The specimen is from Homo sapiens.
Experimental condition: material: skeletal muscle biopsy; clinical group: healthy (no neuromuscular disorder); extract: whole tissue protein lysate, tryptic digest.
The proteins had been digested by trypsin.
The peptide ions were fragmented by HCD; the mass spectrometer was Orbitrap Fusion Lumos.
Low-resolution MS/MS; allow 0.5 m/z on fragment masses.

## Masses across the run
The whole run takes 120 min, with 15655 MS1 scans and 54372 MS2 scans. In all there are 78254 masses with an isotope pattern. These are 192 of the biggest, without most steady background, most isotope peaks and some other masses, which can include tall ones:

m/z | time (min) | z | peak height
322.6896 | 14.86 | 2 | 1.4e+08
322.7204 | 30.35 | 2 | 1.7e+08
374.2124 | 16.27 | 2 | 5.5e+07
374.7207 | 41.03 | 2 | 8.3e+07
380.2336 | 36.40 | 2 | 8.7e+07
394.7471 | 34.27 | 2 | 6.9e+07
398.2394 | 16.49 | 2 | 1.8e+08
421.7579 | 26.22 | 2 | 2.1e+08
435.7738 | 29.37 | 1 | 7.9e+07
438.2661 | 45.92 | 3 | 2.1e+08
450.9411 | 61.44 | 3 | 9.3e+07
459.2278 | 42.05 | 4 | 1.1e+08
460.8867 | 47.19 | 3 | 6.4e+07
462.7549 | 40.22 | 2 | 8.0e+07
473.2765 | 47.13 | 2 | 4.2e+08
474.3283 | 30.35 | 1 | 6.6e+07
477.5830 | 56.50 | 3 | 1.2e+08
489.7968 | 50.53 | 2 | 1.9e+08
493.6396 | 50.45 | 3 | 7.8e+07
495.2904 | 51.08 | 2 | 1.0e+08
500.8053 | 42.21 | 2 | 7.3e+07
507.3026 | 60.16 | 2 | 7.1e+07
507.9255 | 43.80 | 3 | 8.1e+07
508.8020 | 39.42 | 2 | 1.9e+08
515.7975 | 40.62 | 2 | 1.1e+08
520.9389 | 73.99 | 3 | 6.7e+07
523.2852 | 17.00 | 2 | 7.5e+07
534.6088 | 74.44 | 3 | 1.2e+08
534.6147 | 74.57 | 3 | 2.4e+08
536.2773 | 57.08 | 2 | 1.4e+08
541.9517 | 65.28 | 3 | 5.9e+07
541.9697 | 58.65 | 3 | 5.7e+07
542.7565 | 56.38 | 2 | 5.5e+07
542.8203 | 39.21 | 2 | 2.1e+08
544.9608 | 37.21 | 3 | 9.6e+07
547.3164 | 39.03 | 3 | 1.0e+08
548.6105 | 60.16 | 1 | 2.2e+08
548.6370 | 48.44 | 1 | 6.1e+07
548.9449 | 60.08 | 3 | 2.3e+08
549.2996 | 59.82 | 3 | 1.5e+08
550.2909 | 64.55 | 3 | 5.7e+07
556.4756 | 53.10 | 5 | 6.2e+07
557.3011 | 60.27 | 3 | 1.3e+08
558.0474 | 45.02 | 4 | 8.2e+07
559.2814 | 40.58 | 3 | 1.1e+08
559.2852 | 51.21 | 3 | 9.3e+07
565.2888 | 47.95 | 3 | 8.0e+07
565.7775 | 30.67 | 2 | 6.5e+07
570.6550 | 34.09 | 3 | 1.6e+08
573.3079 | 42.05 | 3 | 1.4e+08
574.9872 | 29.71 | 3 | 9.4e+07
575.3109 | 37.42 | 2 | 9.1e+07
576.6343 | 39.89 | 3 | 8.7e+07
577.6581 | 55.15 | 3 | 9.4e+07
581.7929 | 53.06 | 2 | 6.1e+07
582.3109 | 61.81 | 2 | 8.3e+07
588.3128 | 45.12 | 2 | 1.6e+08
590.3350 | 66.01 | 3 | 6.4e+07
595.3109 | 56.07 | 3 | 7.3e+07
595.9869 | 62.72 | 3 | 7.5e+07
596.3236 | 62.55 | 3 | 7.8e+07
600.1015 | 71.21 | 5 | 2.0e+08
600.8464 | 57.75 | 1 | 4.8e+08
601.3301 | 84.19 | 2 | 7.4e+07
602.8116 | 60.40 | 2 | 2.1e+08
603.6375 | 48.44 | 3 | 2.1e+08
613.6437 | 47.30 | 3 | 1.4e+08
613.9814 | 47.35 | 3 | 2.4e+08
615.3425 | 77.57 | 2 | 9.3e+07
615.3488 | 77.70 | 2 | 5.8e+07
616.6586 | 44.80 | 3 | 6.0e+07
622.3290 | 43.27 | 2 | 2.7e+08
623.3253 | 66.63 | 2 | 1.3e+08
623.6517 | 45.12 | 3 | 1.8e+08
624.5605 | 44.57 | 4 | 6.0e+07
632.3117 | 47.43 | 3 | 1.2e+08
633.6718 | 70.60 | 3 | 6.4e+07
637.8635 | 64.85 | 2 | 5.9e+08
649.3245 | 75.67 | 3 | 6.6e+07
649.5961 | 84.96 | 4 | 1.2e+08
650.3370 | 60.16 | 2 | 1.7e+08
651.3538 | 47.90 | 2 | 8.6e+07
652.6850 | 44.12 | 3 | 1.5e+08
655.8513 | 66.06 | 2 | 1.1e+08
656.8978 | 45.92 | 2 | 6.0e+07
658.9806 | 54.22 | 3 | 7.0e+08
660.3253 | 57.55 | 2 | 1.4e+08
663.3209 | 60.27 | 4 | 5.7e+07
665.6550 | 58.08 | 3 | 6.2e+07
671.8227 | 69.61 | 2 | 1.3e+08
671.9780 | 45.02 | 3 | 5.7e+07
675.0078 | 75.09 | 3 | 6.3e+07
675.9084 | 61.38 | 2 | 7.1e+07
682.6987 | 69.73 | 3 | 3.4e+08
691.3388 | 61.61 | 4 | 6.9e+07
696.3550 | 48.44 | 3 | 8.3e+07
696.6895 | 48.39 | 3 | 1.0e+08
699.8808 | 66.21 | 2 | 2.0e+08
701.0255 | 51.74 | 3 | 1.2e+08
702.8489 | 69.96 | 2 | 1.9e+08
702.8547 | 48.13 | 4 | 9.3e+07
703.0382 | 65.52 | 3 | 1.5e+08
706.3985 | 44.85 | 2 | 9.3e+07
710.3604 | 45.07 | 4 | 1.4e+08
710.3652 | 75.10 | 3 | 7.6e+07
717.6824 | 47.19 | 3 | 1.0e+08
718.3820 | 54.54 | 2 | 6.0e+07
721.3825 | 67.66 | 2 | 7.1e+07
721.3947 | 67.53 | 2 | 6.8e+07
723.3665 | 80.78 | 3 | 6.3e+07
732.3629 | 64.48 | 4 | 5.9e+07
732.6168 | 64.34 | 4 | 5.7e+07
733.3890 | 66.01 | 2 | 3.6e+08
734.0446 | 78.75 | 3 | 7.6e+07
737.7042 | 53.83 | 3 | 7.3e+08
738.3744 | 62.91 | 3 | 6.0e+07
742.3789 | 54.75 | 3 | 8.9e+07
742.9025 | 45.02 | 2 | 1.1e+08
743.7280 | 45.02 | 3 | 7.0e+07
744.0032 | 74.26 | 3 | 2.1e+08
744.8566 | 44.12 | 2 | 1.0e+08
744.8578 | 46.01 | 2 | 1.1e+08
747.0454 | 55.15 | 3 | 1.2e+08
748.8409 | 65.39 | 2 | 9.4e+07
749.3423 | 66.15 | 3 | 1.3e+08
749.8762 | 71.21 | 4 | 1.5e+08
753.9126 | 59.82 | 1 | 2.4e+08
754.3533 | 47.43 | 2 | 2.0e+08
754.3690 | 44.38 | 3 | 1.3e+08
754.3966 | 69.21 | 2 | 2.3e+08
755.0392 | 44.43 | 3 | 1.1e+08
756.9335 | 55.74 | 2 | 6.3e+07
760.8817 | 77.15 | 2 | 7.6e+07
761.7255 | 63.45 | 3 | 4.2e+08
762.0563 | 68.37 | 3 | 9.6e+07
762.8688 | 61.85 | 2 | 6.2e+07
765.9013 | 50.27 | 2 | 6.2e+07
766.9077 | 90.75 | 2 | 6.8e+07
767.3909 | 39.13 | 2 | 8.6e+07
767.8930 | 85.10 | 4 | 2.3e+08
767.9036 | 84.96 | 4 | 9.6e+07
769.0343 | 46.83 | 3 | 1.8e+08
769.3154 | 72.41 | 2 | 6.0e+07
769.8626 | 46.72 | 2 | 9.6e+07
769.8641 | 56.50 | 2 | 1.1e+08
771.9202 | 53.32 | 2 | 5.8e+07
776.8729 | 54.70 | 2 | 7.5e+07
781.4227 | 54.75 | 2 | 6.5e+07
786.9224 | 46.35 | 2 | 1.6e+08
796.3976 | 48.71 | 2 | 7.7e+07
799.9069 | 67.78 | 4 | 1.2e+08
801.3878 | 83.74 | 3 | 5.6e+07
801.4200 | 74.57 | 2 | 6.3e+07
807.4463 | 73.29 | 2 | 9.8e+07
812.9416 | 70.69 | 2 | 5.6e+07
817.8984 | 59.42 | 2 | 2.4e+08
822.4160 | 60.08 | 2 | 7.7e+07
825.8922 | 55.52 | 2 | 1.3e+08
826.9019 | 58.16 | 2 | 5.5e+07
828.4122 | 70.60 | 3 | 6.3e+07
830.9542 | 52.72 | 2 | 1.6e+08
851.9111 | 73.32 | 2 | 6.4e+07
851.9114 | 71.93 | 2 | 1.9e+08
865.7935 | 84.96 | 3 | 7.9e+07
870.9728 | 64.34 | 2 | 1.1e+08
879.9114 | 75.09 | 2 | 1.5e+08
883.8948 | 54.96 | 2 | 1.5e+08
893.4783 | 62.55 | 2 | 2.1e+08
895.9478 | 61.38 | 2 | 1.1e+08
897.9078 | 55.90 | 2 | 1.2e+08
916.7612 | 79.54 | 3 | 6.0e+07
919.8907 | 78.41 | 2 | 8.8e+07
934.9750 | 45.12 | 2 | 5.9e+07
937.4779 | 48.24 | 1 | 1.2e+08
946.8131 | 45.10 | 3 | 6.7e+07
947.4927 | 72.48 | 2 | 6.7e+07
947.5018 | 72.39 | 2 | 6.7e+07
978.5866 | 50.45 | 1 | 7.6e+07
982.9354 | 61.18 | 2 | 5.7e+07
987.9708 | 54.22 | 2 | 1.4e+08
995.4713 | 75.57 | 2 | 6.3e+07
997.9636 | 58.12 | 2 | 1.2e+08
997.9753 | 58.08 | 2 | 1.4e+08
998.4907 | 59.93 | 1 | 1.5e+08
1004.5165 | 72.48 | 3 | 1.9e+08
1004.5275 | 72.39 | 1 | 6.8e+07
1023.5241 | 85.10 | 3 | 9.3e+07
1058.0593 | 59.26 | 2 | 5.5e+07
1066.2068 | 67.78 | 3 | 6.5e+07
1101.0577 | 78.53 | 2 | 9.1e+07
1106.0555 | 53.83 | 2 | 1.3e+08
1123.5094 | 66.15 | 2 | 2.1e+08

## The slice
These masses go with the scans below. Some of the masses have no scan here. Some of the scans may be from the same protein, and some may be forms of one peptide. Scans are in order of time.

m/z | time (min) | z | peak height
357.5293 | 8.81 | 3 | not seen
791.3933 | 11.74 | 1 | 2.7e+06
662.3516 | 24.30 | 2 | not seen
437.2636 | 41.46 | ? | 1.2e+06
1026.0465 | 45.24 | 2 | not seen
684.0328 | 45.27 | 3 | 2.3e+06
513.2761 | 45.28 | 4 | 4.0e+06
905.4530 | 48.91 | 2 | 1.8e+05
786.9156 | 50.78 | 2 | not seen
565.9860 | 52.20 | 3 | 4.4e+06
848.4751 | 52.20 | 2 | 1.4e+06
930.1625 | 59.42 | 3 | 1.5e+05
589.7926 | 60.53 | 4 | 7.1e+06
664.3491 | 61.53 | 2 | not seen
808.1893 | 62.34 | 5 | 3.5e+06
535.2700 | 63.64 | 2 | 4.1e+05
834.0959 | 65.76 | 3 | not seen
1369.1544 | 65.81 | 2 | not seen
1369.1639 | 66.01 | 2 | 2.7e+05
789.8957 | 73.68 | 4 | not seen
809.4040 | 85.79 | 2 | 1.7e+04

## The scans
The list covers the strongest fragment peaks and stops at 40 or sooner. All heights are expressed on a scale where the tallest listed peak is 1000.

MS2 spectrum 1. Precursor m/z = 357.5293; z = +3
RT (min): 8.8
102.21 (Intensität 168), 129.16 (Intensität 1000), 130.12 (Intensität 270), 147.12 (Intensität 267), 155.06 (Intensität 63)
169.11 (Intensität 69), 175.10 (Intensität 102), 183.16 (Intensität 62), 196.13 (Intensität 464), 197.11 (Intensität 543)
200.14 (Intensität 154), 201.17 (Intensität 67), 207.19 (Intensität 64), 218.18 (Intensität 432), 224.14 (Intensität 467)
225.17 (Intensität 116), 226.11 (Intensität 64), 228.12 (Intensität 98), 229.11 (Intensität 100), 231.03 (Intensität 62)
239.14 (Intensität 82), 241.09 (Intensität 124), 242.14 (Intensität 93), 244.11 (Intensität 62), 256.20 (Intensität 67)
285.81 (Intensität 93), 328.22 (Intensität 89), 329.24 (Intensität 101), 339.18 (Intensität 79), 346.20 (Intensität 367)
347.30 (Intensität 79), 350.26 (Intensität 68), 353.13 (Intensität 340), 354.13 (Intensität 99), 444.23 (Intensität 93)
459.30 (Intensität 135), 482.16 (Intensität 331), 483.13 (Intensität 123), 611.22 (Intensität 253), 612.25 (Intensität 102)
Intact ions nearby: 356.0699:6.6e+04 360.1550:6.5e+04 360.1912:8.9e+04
Peak labels:
- y_1-H2O, 129.16
- a_2, 197.11
- y_2, 218.18
- y_3, 346.20
- y_1, 147.12
- y_2-H2O, 200.14
- y_4, 459.30
- y_3-NH3, 329.24
- y_5-H2O++, 285.81
- y_3-H2O, 328.22
- y_6-H2O++, 350.26
- b_2-H2O, 207.19
Interpretation: [-17.0265]-QLEEEIKAK [very strong]
Source protein: Myosin-2 (MYH2, Q9UKX2) (or a close relative)

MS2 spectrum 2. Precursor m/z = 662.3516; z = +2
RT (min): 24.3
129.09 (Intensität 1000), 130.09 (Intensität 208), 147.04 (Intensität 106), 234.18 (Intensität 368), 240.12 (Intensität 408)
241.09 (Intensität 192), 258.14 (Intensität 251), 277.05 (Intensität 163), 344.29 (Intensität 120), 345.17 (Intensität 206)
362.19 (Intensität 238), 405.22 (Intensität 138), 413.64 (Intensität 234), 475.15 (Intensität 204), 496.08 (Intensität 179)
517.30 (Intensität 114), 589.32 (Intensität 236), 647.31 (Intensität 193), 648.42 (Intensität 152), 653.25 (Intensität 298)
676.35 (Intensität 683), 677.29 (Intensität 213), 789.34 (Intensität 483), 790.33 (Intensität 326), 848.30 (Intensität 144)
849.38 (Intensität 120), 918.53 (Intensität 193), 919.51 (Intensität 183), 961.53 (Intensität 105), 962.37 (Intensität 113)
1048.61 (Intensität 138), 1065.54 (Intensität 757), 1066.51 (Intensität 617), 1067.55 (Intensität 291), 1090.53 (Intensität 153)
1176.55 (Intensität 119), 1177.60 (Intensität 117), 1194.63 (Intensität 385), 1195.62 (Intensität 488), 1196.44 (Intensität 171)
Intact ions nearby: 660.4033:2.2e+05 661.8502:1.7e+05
Peak labels:
- y_1-H2O, 129.09
- y_9, 1065.54
- y_6, 676.35
- y_9 M+1, 1066.51
- y_7, 789.34
- b_2-H2O, 240.12
- y_10, 1194.63
- y_2, 234.18
- b_2, 258.14
- y_3, 362.19
- y_5, 589.32
- y_6 M+1, 677.29
- y_3-NH3, 345.17
- y_4, 475.15
- b_5, 647.31
- y_8, 918.53
- b_7, 848.30
- b_3, 405.22
- y_9-NH3, 1048.61
- b_10, 1176.55
- b_4-NH3, 517.30
- y_1, 147.04
- b_8, 961.53
Interpretation: KEFEISNLQSK with an M+1 precursor [very strong]
Source protein: Myosin-2 (MYH2, Q9UKX2)

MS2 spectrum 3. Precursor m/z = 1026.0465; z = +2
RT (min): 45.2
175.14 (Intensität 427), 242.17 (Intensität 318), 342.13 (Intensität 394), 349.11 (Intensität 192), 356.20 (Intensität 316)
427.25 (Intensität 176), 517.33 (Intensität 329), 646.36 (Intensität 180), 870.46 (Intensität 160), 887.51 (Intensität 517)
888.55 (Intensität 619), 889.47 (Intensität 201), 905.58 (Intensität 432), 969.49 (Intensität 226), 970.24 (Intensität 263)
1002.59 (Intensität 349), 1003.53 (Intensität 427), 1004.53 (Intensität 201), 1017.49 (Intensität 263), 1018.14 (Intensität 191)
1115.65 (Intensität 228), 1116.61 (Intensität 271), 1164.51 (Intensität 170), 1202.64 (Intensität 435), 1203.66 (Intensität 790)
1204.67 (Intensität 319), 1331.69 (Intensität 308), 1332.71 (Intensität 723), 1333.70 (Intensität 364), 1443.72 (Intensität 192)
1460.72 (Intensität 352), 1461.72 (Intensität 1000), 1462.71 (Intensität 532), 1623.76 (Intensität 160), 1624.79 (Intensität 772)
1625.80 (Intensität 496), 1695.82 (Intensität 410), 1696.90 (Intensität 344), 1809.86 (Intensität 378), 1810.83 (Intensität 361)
Peak labels:
- y_12, 1461.72
- y_10, 1203.66
- y_13, 1624.79
- y_11, 1332.71
- y_7, 888.55
- y_12 M+1, 1462.71
- y_13 M+1, 1625.80
- y_15++, 905.58
- y_8, 1003.53
- y_1, 175.14
- y_14, 1695.82
- y_15, 1809.86
- y_11 M+1, 1333.70
- y_15 M+1, 1810.83
- y_14 M+1, 1696.90
- y_4, 517.33
- y_10 M+1, 1204.67
- b_2, 242.17
- b_3, 356.20
- y_9, 1116.61
- y_16++, 969.49
- y_8 M+1, 1004.53
- y_7 M+1, 889.47
- y_12-H2O, 1443.72
- y_5, 646.36
- b_4, 427.25
- y_7-H2O, 870.46
Interpretation: IKNAYEESLDQ[+0.9840]LETLKR [very weak]
Source protein: Myosin-2 (MYH2, Q9UKX2) (or a close relative), if the peptide is right

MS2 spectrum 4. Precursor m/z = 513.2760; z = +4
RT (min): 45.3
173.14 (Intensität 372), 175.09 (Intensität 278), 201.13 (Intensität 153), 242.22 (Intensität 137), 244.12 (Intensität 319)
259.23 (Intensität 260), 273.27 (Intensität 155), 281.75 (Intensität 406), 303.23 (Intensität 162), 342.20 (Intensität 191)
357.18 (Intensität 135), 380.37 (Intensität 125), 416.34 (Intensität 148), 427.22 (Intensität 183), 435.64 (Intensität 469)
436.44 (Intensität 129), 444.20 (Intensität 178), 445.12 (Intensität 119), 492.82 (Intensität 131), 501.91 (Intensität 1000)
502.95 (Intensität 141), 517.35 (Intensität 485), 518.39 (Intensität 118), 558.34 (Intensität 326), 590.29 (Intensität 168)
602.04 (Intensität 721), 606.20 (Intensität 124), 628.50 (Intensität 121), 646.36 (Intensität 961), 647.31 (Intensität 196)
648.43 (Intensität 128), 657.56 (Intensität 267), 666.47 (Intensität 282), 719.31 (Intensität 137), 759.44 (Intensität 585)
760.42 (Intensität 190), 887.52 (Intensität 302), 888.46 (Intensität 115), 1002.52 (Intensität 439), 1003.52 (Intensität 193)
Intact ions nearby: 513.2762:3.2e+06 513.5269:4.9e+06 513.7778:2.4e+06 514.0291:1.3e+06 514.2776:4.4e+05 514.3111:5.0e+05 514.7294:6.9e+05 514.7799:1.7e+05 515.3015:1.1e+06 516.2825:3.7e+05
Peak labels:
- y_8++, 501.91
- y_5, 646.36
- y_10++, 602.04
- y_6, 759.44
- y_4, 517.35
- y_8, 1002.52
- y_9++, 558.34
- y_7, 887.52
- y_11++, 666.47
- y_1, 175.09
- y_11-H2O++, 657.56
- y_4++, 259.23
- y_5 M+1, 647.31
- y_8 M+1, 1003.52
- y_6 M+1, 760.42
- b_4, 427.22
- y_7++, 444.20
- b_5, 590.29
- y_2, 303.23
- y_3, 416.34
- b_6, 719.31
- b_2, 242.22
- y_8-H2O++, 492.82
- y_6++, 380.37
- y_4 M+1, 518.39
- y_7 M+1, 888.46
Interpretation: IKNAYEESLDQLETLKR [very strong]
Source protein: Myosin-2 (MYH2, Q9UKX2) (or a close relative)

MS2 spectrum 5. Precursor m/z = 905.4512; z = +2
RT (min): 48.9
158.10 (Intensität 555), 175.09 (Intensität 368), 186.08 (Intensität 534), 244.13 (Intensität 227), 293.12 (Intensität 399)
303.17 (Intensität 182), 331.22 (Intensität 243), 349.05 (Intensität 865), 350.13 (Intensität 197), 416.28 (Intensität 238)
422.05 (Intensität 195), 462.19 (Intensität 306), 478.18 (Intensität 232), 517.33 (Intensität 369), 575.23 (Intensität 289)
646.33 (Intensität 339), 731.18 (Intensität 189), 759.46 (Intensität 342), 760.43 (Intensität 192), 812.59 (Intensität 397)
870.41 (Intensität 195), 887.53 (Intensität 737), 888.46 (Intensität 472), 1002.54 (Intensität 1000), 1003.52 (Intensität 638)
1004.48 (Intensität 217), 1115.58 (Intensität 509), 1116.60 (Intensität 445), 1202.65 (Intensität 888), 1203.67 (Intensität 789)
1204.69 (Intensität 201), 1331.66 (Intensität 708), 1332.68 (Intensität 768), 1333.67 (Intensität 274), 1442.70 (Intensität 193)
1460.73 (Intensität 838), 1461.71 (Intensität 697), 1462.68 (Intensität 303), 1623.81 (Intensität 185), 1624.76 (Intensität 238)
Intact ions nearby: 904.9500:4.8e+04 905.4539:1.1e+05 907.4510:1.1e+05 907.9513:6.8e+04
Compared with scan 4, the neutral mass is about 240.19 Da lighter. Shared peaks include that scan's y_1, y_2, y_3, y_4, y_5 and y_6.
Peak labels:
- b_3, 349.05
- y_10, 1203.67
- y_11, 1332.68
- y_12, 1461.71
- y_8, 1003.52
- a_2, 158.10
- b_2, 186.08
- y_7, 888.46
- y_9, 1116.60
- y_4, 517.33
- y_1, 175.09
- y_6, 759.46
- y_5, 646.33
- y_12 M+1, 1462.68
- y_11 M+1, 1333.67
- b_3-H2O, 331.22
- y_3, 416.28
- y_13, 1624.76
- b_4, 478.18
- y_8 M+1, 1004.48
- y_10 M+1, 1204.69
- b_3 M+1, 350.13
- y_7-H2O, 870.41
- y_6 M+1, 760.43
- y_12++, 731.18
- y_2, 303.17
Interpretation: NAYEESLDQ[+0.9840]LETLKR [weak] / NAYEESLDQLETLKR with an M+1 precursor [very weak]
Source protein: Myosin-2 (MYH2, Q9UKX2) (or a close relative)

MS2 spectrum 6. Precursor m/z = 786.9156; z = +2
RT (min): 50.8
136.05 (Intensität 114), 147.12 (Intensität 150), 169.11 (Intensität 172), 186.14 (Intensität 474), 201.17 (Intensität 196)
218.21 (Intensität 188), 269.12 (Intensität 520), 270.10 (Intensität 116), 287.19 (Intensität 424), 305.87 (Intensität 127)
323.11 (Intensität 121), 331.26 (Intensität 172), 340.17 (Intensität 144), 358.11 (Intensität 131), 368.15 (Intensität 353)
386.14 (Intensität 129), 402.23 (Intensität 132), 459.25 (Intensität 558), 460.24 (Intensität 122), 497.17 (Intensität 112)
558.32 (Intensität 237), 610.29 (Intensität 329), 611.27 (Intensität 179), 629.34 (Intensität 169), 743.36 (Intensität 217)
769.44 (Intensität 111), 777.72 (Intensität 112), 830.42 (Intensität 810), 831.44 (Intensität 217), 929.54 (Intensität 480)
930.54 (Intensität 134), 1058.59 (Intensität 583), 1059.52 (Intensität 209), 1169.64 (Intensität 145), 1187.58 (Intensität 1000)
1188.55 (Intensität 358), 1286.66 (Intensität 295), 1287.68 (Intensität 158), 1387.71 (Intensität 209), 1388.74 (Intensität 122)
Peak labels:
- y_12, 1187.58
- y_9 or b_8, 830.42
- y_11, 1058.59
- y_5, 459.25
- b_3-H2O, 269.12
- y_10, 929.54
- b_2, 186.14
- b_3, 287.19
- y_12 M+1, 1188.55
- b_4-H2O, 368.15
- y_13, 1286.66
- y_6, 558.32
- b_7 or y_8, 743.36
- y_14, 1387.71
- y_11 M+1, 1059.52
- y_2-NH3, 201.17
- y_2, 218.21
- y_3, 331.26
- b_2-NH3, 169.11
- y_7, 629.34
- y_13 M+1, 1287.68
- y_1, 147.12
- y_12-H2O, 1169.64
- y_10 M+1, 930.54
- y_4, 402.23
- b_4, 386.14
- y_14 M+1, 1388.74
- y_5 M+1, 460.24
- p-H2O++, 777.72
- b_5-H2O, 497.17
Interpretation: GQTVEQ[+0.9840]VSNAVGALAK [strong]
Source protein: Myosin-2 (MYH2, Q9UKX2)

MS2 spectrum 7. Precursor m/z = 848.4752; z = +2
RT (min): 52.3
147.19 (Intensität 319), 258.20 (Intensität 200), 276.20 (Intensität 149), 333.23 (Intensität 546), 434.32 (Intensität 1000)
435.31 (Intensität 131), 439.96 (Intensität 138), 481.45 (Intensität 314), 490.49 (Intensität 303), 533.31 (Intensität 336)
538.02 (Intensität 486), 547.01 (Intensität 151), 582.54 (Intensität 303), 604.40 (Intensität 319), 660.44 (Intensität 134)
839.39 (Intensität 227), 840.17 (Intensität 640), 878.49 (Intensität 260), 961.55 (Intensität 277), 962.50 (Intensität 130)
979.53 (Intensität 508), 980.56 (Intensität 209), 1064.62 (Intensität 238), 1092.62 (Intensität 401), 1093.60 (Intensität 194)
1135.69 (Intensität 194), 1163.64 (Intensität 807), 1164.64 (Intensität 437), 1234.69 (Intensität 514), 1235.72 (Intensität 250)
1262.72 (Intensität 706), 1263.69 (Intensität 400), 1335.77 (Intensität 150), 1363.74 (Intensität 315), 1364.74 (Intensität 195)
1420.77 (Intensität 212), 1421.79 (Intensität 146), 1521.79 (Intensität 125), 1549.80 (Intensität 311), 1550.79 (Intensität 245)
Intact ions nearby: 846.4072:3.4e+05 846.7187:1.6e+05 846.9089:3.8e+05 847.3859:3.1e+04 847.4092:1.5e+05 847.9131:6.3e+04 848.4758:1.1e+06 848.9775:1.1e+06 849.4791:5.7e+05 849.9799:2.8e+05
Peak labels:
- y_4, 434.32
- b_10, 1163.64
- b_11, 1262.72
- y_3, 333.23
- b_8, 979.53
- b_10 M+1, 1164.64
- b_9, 1092.62
- b_11 M+1, 1263.69
- y_5, 533.31
- y_1, 147.19
- y_6, 604.40
- b_12, 1363.74
- b_14, 1549.80
- b_8++, 490.49
- b_10++, 582.54
- b_8-H2O, 961.55
- b_7, 878.49
- b_14 M+1, 1550.79
- a_9, 1064.62
- p-H2O++, 839.39
- b_13, 1420.77
- b_8 M+1, 980.56
- y_2-H2O, 258.20
- b_12 M+1, 1364.74
- b_9 M+1, 1093.60
- a_10, 1135.69
- b_9++, 547.01
- a_12, 1335.77
- y_2, 276.20
- b_13 M+1, 1421.79
- b_7++, 439.96
- b_5, 660.44
- y_4 M+1, 435.31
- y_14-H2O, 1521.79
Interpretation: RVIQYFATIAVTGEK [very strong]
Source protein: Myosin-2 (MYH2, Q9UKX2) (or a close relative)

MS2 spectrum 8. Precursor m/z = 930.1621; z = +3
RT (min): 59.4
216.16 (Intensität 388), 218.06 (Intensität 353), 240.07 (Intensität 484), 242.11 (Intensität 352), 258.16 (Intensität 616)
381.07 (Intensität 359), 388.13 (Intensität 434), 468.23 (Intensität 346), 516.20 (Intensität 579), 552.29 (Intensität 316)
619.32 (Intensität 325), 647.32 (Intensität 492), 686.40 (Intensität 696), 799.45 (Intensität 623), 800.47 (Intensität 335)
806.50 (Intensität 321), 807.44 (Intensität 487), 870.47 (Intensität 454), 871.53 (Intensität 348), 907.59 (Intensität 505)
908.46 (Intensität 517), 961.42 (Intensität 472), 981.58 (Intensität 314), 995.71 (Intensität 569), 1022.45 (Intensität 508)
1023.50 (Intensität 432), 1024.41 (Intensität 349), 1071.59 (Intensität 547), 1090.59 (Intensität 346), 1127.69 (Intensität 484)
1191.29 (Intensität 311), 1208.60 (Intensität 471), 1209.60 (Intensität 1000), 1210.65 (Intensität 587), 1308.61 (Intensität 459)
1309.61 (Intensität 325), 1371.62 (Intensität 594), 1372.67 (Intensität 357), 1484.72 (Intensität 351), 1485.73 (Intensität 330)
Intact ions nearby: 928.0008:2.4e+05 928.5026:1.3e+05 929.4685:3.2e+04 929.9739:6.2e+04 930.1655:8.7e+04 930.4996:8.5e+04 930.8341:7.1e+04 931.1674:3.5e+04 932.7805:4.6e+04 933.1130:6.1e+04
Peak labels:
- y_6, 686.40
- y_7, 799.45
- b_2, 258.16
- y_12, 1371.62
- y_4, 516.20
- b_17++, 995.71
- y_19++, 1071.59
- b_5, 647.32
- y_14++, 807.44
- b_2-H2O, 240.07
- y_10, 1127.69
- b_8, 961.42
- y_8, 870.47
- y_3, 388.13
- y_12 M+1, 1372.67
- y_13, 1484.72
- y_7 M+1, 800.47
- y_13 M+1, 1485.73
Interpretation: KEFEISNLQSKIEDEQALGIQLQK [very strong]
Source protein: Myosin-2 (MYH2, Q9UKX2)

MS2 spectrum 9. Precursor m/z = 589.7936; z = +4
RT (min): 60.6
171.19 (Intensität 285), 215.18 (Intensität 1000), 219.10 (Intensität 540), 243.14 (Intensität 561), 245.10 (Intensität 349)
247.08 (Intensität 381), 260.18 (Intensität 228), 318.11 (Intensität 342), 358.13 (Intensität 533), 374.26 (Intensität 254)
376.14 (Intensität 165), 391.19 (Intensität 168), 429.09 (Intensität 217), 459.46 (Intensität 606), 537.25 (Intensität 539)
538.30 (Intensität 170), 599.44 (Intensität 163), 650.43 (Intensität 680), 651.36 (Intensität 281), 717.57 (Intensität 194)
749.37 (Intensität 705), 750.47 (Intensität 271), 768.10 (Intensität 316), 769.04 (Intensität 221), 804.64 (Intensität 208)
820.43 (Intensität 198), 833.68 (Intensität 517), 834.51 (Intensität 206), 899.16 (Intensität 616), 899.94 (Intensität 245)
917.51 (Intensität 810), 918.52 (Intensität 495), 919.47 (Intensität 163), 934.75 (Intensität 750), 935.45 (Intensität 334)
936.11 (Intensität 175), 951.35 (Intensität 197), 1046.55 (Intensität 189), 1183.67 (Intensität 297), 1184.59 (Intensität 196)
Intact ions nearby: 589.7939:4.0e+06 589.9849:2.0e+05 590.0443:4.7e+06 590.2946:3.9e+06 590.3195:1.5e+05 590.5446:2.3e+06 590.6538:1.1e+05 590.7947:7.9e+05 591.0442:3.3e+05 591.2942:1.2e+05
Peak labels:
- a_2, 215.18
- y_8, 917.51
- y_16++, 934.75
- y_6, 749.37
- y_5, 650.43
- y_15++, 899.16
- y_8++, 459.46
- b_2, 243.14
- y_4, 537.25
- b_3, 358.13
- y_14++, 833.68
- y_8 M+1, 918.52
- y_13++, 768.10
- y_10, 1183.67
- y_5 M+1, 651.36
- y_6 M+1, 750.47
- y_3, 374.26
- y_2, 260.18
- b_14++, 804.64
- y_7, 820.43
- y_10 M+1, 1184.59
- y_12++, 717.57
- y_9, 1046.55
- y_4 M+1, 538.30
Interpretation: IEDMAMMTHLHEPAVLYNLK [very strong]
Source protein: Myosin-2 (MYH2, Q9UKX2) (or a close relative)

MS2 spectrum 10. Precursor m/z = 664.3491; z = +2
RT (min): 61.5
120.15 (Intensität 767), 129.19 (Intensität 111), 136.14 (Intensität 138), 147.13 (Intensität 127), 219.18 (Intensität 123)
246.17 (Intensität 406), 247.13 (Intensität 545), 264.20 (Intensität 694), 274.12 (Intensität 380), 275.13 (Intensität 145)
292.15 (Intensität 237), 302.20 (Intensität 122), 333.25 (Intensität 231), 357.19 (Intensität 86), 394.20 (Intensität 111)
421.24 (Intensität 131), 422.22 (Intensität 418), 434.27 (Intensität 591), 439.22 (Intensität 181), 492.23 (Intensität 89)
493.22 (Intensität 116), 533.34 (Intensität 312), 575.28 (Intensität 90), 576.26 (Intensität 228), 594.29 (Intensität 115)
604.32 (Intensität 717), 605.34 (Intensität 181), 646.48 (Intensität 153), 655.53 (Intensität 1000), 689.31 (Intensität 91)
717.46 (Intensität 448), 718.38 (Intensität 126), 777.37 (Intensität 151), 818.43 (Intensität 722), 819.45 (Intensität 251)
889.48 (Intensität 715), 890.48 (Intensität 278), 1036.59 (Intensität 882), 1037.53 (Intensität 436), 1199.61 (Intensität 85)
Compared with scan 7, the neutral mass is about 368.25 Da lighter. Shared peaks include that scan's y_1, y_3, y_4, y_5 and y_6. Shifted by that mass: scan 7's b_5 to 292.15 (b_2 here).
Peak labels:
- p-H2O++, 655.53
- y_10, 1036.59
- Imm-F, 120.15
- y_8, 818.43
- y_6, 604.32
- y_9, 889.48
- a_2, 264.20
- y_4, 434.27
- y_7, 717.46
- y_10 M+1, 1037.53
- b_3-NH3, 422.22
- b_2-H2O, 274.12
- y_5, 533.34
- y_9 M+1, 890.48
- y_8 M+1, 819.45
- b_2, 292.15
- y_3, 333.25
- b_3, 439.22
- y_6 M+1, 605.34
- b_7-H2O, 777.37
- Imm-Y, 136.14
- b_3-H2O, 421.24
- y_1, 147.13
- y_7 M+1, 718.38
- b_4-NH3, 493.22
- b_5-NH3, 594.29
- y_1-H2O, 129.19
- b_4-H2O, 492.23
- y_11, 1199.61
Interpretation: QYFATIAVTGEK [very strong]
Source protein: Myosin-2 (MYH2, Q9UKX2) (or a close relative)

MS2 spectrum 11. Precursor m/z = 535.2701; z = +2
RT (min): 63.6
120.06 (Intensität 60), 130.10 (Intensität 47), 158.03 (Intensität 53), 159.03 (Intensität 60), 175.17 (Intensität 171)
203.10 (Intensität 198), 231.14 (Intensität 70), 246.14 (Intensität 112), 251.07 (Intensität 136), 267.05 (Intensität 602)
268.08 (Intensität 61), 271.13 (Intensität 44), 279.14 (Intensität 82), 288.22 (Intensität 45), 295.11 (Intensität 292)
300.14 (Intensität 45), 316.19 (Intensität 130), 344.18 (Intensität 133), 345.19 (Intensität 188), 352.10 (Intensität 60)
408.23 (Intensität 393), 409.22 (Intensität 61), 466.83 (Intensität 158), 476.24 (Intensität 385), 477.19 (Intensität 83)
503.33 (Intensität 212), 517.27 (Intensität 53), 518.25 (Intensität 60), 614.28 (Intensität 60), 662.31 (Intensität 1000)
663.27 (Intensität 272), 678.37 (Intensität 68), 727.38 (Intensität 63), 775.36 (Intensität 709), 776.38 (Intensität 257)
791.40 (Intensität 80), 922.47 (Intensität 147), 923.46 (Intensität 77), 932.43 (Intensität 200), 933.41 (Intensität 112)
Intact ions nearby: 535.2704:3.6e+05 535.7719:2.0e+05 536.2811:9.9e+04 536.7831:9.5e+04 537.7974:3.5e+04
Peak labels:
- y_5, 662.31
- y_6, 775.36
- a_2, 267.05
- b_3, 408.23
- y_4, 476.24
- b_2, 295.11
- y_5 M+1, 663.27
- y_6 M+1, 776.38
- y_3, 345.19
- y_1, 175.17
- y_7, 922.47
- y_2, 246.14
- y_4 M+1, 477.19
- y_7 M+1, 923.46
- b_3 M+1, 409.22
- Imm-W, 159.03
- y_1-NH3, 158.03
Interpretation: M[+15.9949]FLWMVAR [very strong]
Source protein: Myosin-2 (MYH2, Q9UKX2)

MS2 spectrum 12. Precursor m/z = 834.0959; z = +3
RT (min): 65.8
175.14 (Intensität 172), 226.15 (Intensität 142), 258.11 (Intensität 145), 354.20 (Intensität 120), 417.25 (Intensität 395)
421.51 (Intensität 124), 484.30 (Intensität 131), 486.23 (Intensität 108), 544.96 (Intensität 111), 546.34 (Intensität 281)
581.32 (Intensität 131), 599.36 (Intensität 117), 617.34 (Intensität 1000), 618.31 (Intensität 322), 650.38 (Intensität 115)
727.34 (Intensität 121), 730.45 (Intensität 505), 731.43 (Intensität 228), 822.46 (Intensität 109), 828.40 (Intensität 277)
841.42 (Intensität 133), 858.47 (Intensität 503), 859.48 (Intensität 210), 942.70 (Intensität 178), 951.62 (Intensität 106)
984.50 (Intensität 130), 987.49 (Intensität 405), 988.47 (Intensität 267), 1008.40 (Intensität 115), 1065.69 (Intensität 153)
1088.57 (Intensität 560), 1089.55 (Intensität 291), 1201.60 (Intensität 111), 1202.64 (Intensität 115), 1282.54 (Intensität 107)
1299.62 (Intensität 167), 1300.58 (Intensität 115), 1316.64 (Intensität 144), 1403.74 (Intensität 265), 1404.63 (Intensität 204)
Peak labels:
- y_6, 617.34
- y_10, 1088.57
- y_7, 730.45
- y_8, 858.47
- y_9, 987.49
- y_4, 417.25
- y_6 M+1, 618.31
- y_10 M+1, 1089.55
- y_5, 546.34
- p-H2O+++, 828.40
- y_9 M+1, 988.47
- y_13, 1403.74
- y_7 M+1, 731.43
- y_8 M+1, 859.48
- y_13 M+1, 1404.63
- b_16++ or y_17-H2O++, 942.70
- y_1, 175.14
- b_11, 1299.62
- y_12, 1316.64
- b_2-H2O, 226.15
- y_8-NH3, 841.42
- b_5-H2O, 581.32
- b_8, 984.50
- b_6, 727.34
- b_3-H2O, 354.20
- b_5, 599.36
- y_18++, 1008.40
- b_11 M+1, 1300.58
- y_11, 1201.60
- y_10++, 544.96
- b_4, 486.23
- b_11-NH3, 1282.54
- y_17++, 951.62
Interpretation: ENKNLQQEISDLTEQIAEGGKR [very strong]
Source protein: Myosin-2 (MYH2, Q9UKX2) (or a close relative)

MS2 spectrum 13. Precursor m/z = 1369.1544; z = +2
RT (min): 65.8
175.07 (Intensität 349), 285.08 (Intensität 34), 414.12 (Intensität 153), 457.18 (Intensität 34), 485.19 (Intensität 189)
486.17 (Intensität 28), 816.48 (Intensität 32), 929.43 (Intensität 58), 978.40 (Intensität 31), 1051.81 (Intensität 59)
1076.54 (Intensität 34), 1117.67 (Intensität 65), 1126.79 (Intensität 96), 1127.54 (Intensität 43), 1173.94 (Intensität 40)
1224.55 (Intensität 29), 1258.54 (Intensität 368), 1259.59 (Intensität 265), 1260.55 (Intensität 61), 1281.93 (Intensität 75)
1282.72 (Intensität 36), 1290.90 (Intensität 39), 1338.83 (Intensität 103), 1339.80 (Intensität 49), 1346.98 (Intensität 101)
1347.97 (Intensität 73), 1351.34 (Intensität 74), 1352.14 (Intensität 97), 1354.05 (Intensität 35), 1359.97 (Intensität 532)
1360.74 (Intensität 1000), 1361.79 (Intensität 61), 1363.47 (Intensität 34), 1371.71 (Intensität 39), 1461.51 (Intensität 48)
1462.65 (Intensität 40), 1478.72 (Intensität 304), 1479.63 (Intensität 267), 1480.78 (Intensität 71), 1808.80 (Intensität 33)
Peak labels:
- p-H2O++, 1359.97
- b_11-H2O, 1258.54
- y_1, 175.07
- b_13, 1478.72
- b_13 M+1, 1479.63
- b_4, 485.19
- b_3, 414.12
- y_19++, 1126.79
- b_19++, 1117.67
- b_8, 929.43
- y_12, 1461.51
- b_20++, 1173.94
- y_12 M+1, 1462.65
- b_9, 1076.54
- a_4, 457.18
- b_2, 285.08
- b_7, 816.48
- b_17++, 978.40
- b_21++, 1224.55
Interpretation: RQEAPPHIFSISDNAYQ[+0.9840]FMLTDR [weak] / RQEAPPHIFSISDN[+0.9840]AYQFMLTDR [weak]
Too few site-determining ions to place the modification firmly.
Source protein: Myosin-2 (MYH2, Q9UKX2) (or a close relative)

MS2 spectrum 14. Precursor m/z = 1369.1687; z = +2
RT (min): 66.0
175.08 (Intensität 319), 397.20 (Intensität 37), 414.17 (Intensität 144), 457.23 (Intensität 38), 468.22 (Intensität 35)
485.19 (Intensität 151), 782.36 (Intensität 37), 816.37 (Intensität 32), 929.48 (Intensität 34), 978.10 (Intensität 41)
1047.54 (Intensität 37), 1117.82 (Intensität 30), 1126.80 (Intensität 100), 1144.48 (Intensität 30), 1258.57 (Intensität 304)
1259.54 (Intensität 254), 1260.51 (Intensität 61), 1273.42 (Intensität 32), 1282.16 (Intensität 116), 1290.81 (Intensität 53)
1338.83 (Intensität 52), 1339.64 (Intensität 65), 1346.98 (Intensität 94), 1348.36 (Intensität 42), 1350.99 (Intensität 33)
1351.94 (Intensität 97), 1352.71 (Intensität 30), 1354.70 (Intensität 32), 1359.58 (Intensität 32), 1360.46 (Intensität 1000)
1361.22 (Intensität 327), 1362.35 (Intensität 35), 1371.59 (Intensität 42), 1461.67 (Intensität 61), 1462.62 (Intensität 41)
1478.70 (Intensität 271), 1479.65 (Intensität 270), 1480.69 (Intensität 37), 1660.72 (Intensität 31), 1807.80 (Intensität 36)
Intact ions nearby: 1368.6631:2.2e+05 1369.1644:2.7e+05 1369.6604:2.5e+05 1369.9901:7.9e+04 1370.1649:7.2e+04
Peak labels:
- p-NH3++, 1360.46
- y_1, 175.08
- y_10, 1258.57
- b_13, 1478.70
- b_13 M+1, 1479.65
- y_10 M+1, 1259.54
- b_4, 485.19
- b_3, 414.17
- y_19++, 1126.80
- b_13-NH3, 1461.67
- y_22++, 1290.81
- b_13-NH3 M+1, 1462.62
- b_17++, 978.10
- a_4, 457.23
- y_6, 782.36
- b_3-NH3, 397.20
- y_15, 1807.80
- b_4-NH3, 468.22
- b_8, 929.48
- p-H2O++, 1359.58
- b_7, 816.37
- y_14, 1660.72
- y_9, 1144.48
Interpretation: RQEAPPHIFSISDNAYQFMLTDR with an M+1 precursor [strong]
Source protein: Myosin-2 (MYH2, Q9UKX2) (or a close relative)

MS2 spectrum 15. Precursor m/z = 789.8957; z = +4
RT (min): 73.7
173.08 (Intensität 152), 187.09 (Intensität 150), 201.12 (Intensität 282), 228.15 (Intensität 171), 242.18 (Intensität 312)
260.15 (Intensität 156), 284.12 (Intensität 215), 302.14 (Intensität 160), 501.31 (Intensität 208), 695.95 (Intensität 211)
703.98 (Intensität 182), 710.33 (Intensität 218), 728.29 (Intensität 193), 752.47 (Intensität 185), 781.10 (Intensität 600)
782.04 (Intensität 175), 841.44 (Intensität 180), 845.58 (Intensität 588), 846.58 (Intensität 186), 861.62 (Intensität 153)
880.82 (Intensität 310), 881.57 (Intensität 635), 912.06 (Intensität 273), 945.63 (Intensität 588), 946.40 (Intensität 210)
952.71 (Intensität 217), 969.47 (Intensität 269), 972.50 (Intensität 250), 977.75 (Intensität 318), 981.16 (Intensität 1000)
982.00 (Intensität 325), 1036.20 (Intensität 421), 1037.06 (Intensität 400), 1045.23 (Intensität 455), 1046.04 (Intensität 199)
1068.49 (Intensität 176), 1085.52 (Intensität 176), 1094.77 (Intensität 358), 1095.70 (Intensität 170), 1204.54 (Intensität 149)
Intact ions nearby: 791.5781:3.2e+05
Peak labels:
- y_18++, 981.16
- y_14++, 781.10
- y_15++, 845.58
- y_17++, 945.63
- y_19++, 1045.23
- y_20++, 1094.77
- y_2-H2O, 242.18
- y_16++, 880.82
- b_8, 969.47
- b_6-H2O, 710.33
- y_12++, 695.95
- y_4, 501.31
- b_6, 728.29
- y_13++, 752.47
- b_7, 841.44
- b_9, 1068.49
- y_20-H2O++, 1085.52
- y_2, 260.15
- y_3++ or b_3++, 187.09
- y_10, 1204.54
Interpretation: EKNDLQLQVQAEAEGLADAEERCDQLIK [very strong]
Source protein: Myosin-2 (MYH2, Q9UKX2)

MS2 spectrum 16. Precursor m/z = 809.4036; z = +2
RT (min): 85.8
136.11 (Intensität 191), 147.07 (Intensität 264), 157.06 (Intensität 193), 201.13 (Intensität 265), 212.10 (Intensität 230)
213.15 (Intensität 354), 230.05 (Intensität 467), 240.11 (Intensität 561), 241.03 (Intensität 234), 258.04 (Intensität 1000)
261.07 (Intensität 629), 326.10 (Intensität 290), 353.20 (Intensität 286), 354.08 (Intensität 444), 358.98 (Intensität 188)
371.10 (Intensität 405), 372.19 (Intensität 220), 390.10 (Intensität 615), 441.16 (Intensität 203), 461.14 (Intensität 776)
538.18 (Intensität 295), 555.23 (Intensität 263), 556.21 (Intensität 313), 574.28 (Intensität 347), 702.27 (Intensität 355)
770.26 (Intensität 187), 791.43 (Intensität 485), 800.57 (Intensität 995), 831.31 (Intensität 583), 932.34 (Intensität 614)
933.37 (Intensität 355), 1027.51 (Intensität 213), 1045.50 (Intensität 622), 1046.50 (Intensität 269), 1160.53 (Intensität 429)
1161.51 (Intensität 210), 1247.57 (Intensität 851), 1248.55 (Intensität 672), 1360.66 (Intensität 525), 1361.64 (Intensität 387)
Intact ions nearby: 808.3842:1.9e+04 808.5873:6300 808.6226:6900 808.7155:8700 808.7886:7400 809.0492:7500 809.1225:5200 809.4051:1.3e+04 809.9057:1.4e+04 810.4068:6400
Peak labels:
- b_2, 258.04
- p-H2O++, 800.57
- y_12, 1247.57
- y_5, 461.14
- y_12 M+1, 1248.55
- y_3, 261.07
- y_10, 1045.50
- y_4, 390.10
- y_9, 932.34
- y_8, 831.31
- b_2-H2O, 240.11
- y_13, 1360.66
- a_2, 230.05
- b_3-NH3, 354.08
- y_11, 1160.53
- b_3, 371.10
- y_13 M+1, 1361.64
- y_7, 702.27
- y_9 M+1, 933.37
- y_6, 574.28
- b_5-NH3 or y_6-H2O, 556.21
- b_3-H2O, 353.20
- y_10 M+1, 1046.50
- y_1, 147.07
- b_5-H2O, 555.23
- y_10-H2O or b_9-NH3, 1027.51
- y_11 M+1, 1161.51
- b_4-NH3, 441.16
- b_7-NH3, 770.26
Interpretation: QEISDLTEQIAEGGK [very strong]
Source protein: Myosin-2 (MYH2, Q9UKX2) (or a close relative)

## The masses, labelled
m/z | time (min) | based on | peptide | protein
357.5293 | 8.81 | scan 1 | [-17.0265]-QLEEEIKAK | MYH2 (or a close relative)
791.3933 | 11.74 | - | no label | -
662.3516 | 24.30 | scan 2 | KEFEISNLQSK with an M+1 precursor | MYH2
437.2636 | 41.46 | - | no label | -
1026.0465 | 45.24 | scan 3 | IKNAYEESLDQ[+0.9840]LETLKR (only a guess) | MYH2 (or a close relative), if the peptide is right
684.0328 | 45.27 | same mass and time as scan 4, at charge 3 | IKNAYEESLDQLETLKR | MYH2 (or a close relative)
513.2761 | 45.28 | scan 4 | IKNAYEESLDQLETLKR | MYH2 (or a close relative)
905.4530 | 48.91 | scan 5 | NAYEESLDQ[+0.9840]LETLKR (modification uncertain) | MYH2 (or a close relative)
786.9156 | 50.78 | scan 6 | GQTVEQ[+0.9840]VSNAVGALAK | MYH2
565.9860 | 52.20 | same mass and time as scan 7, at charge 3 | RVIQYFATIAVTGEK | MYH2 (or a close relative)
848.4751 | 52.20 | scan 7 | RVIQYFATIAVTGEK | MYH2 (or a close relative)
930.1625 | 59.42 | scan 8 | KEFEISNLQSKIEDEQALGIQLQK | MYH2
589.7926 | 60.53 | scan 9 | IEDMAMMTHLHEPAVLYNLK | MYH2 (or a close relative)
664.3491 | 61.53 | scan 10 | QYFATIAVTGEK | MYH2 (or a close relative)
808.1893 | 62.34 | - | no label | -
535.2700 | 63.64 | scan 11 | M[+15.9949]FLWMVAR | MYH2
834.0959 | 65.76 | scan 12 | ENKNLQQEISDLTEQIAEGGKR | MYH2 (or a close relative)
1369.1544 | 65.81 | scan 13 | RQEAPPHIFSISDNAYQ[+0.9840]FMLTDR (site uncertain) | MYH2 (or a close relative)
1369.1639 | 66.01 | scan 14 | RQEAPPHIFSISDNAYQFMLTDR with an M+1 precursor | MYH2 (or a close relative)
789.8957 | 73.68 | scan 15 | EKNDLQLQVQAEAEGLADAEERCDQLIK | MYH2
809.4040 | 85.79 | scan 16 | QEISDLTEQIAEGGK | MYH2 (or a close relative)

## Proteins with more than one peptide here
- Scans 1, 2, 4, 5, 6, 7, 8, 9, 10, 11, 12, 13, 14, 15 and 16: 14 peptides of Myosin-2 (MYH2, Q9UKX2). These scans cover residues 88-107, 148-170, 191-205, 417-432, 438-445, 889-916, 1089-1112, 1324-1332 and 1490-1528 of its 1941 residues. 9 of the peptides could also come from a close relative. Scan 3 may belong here too.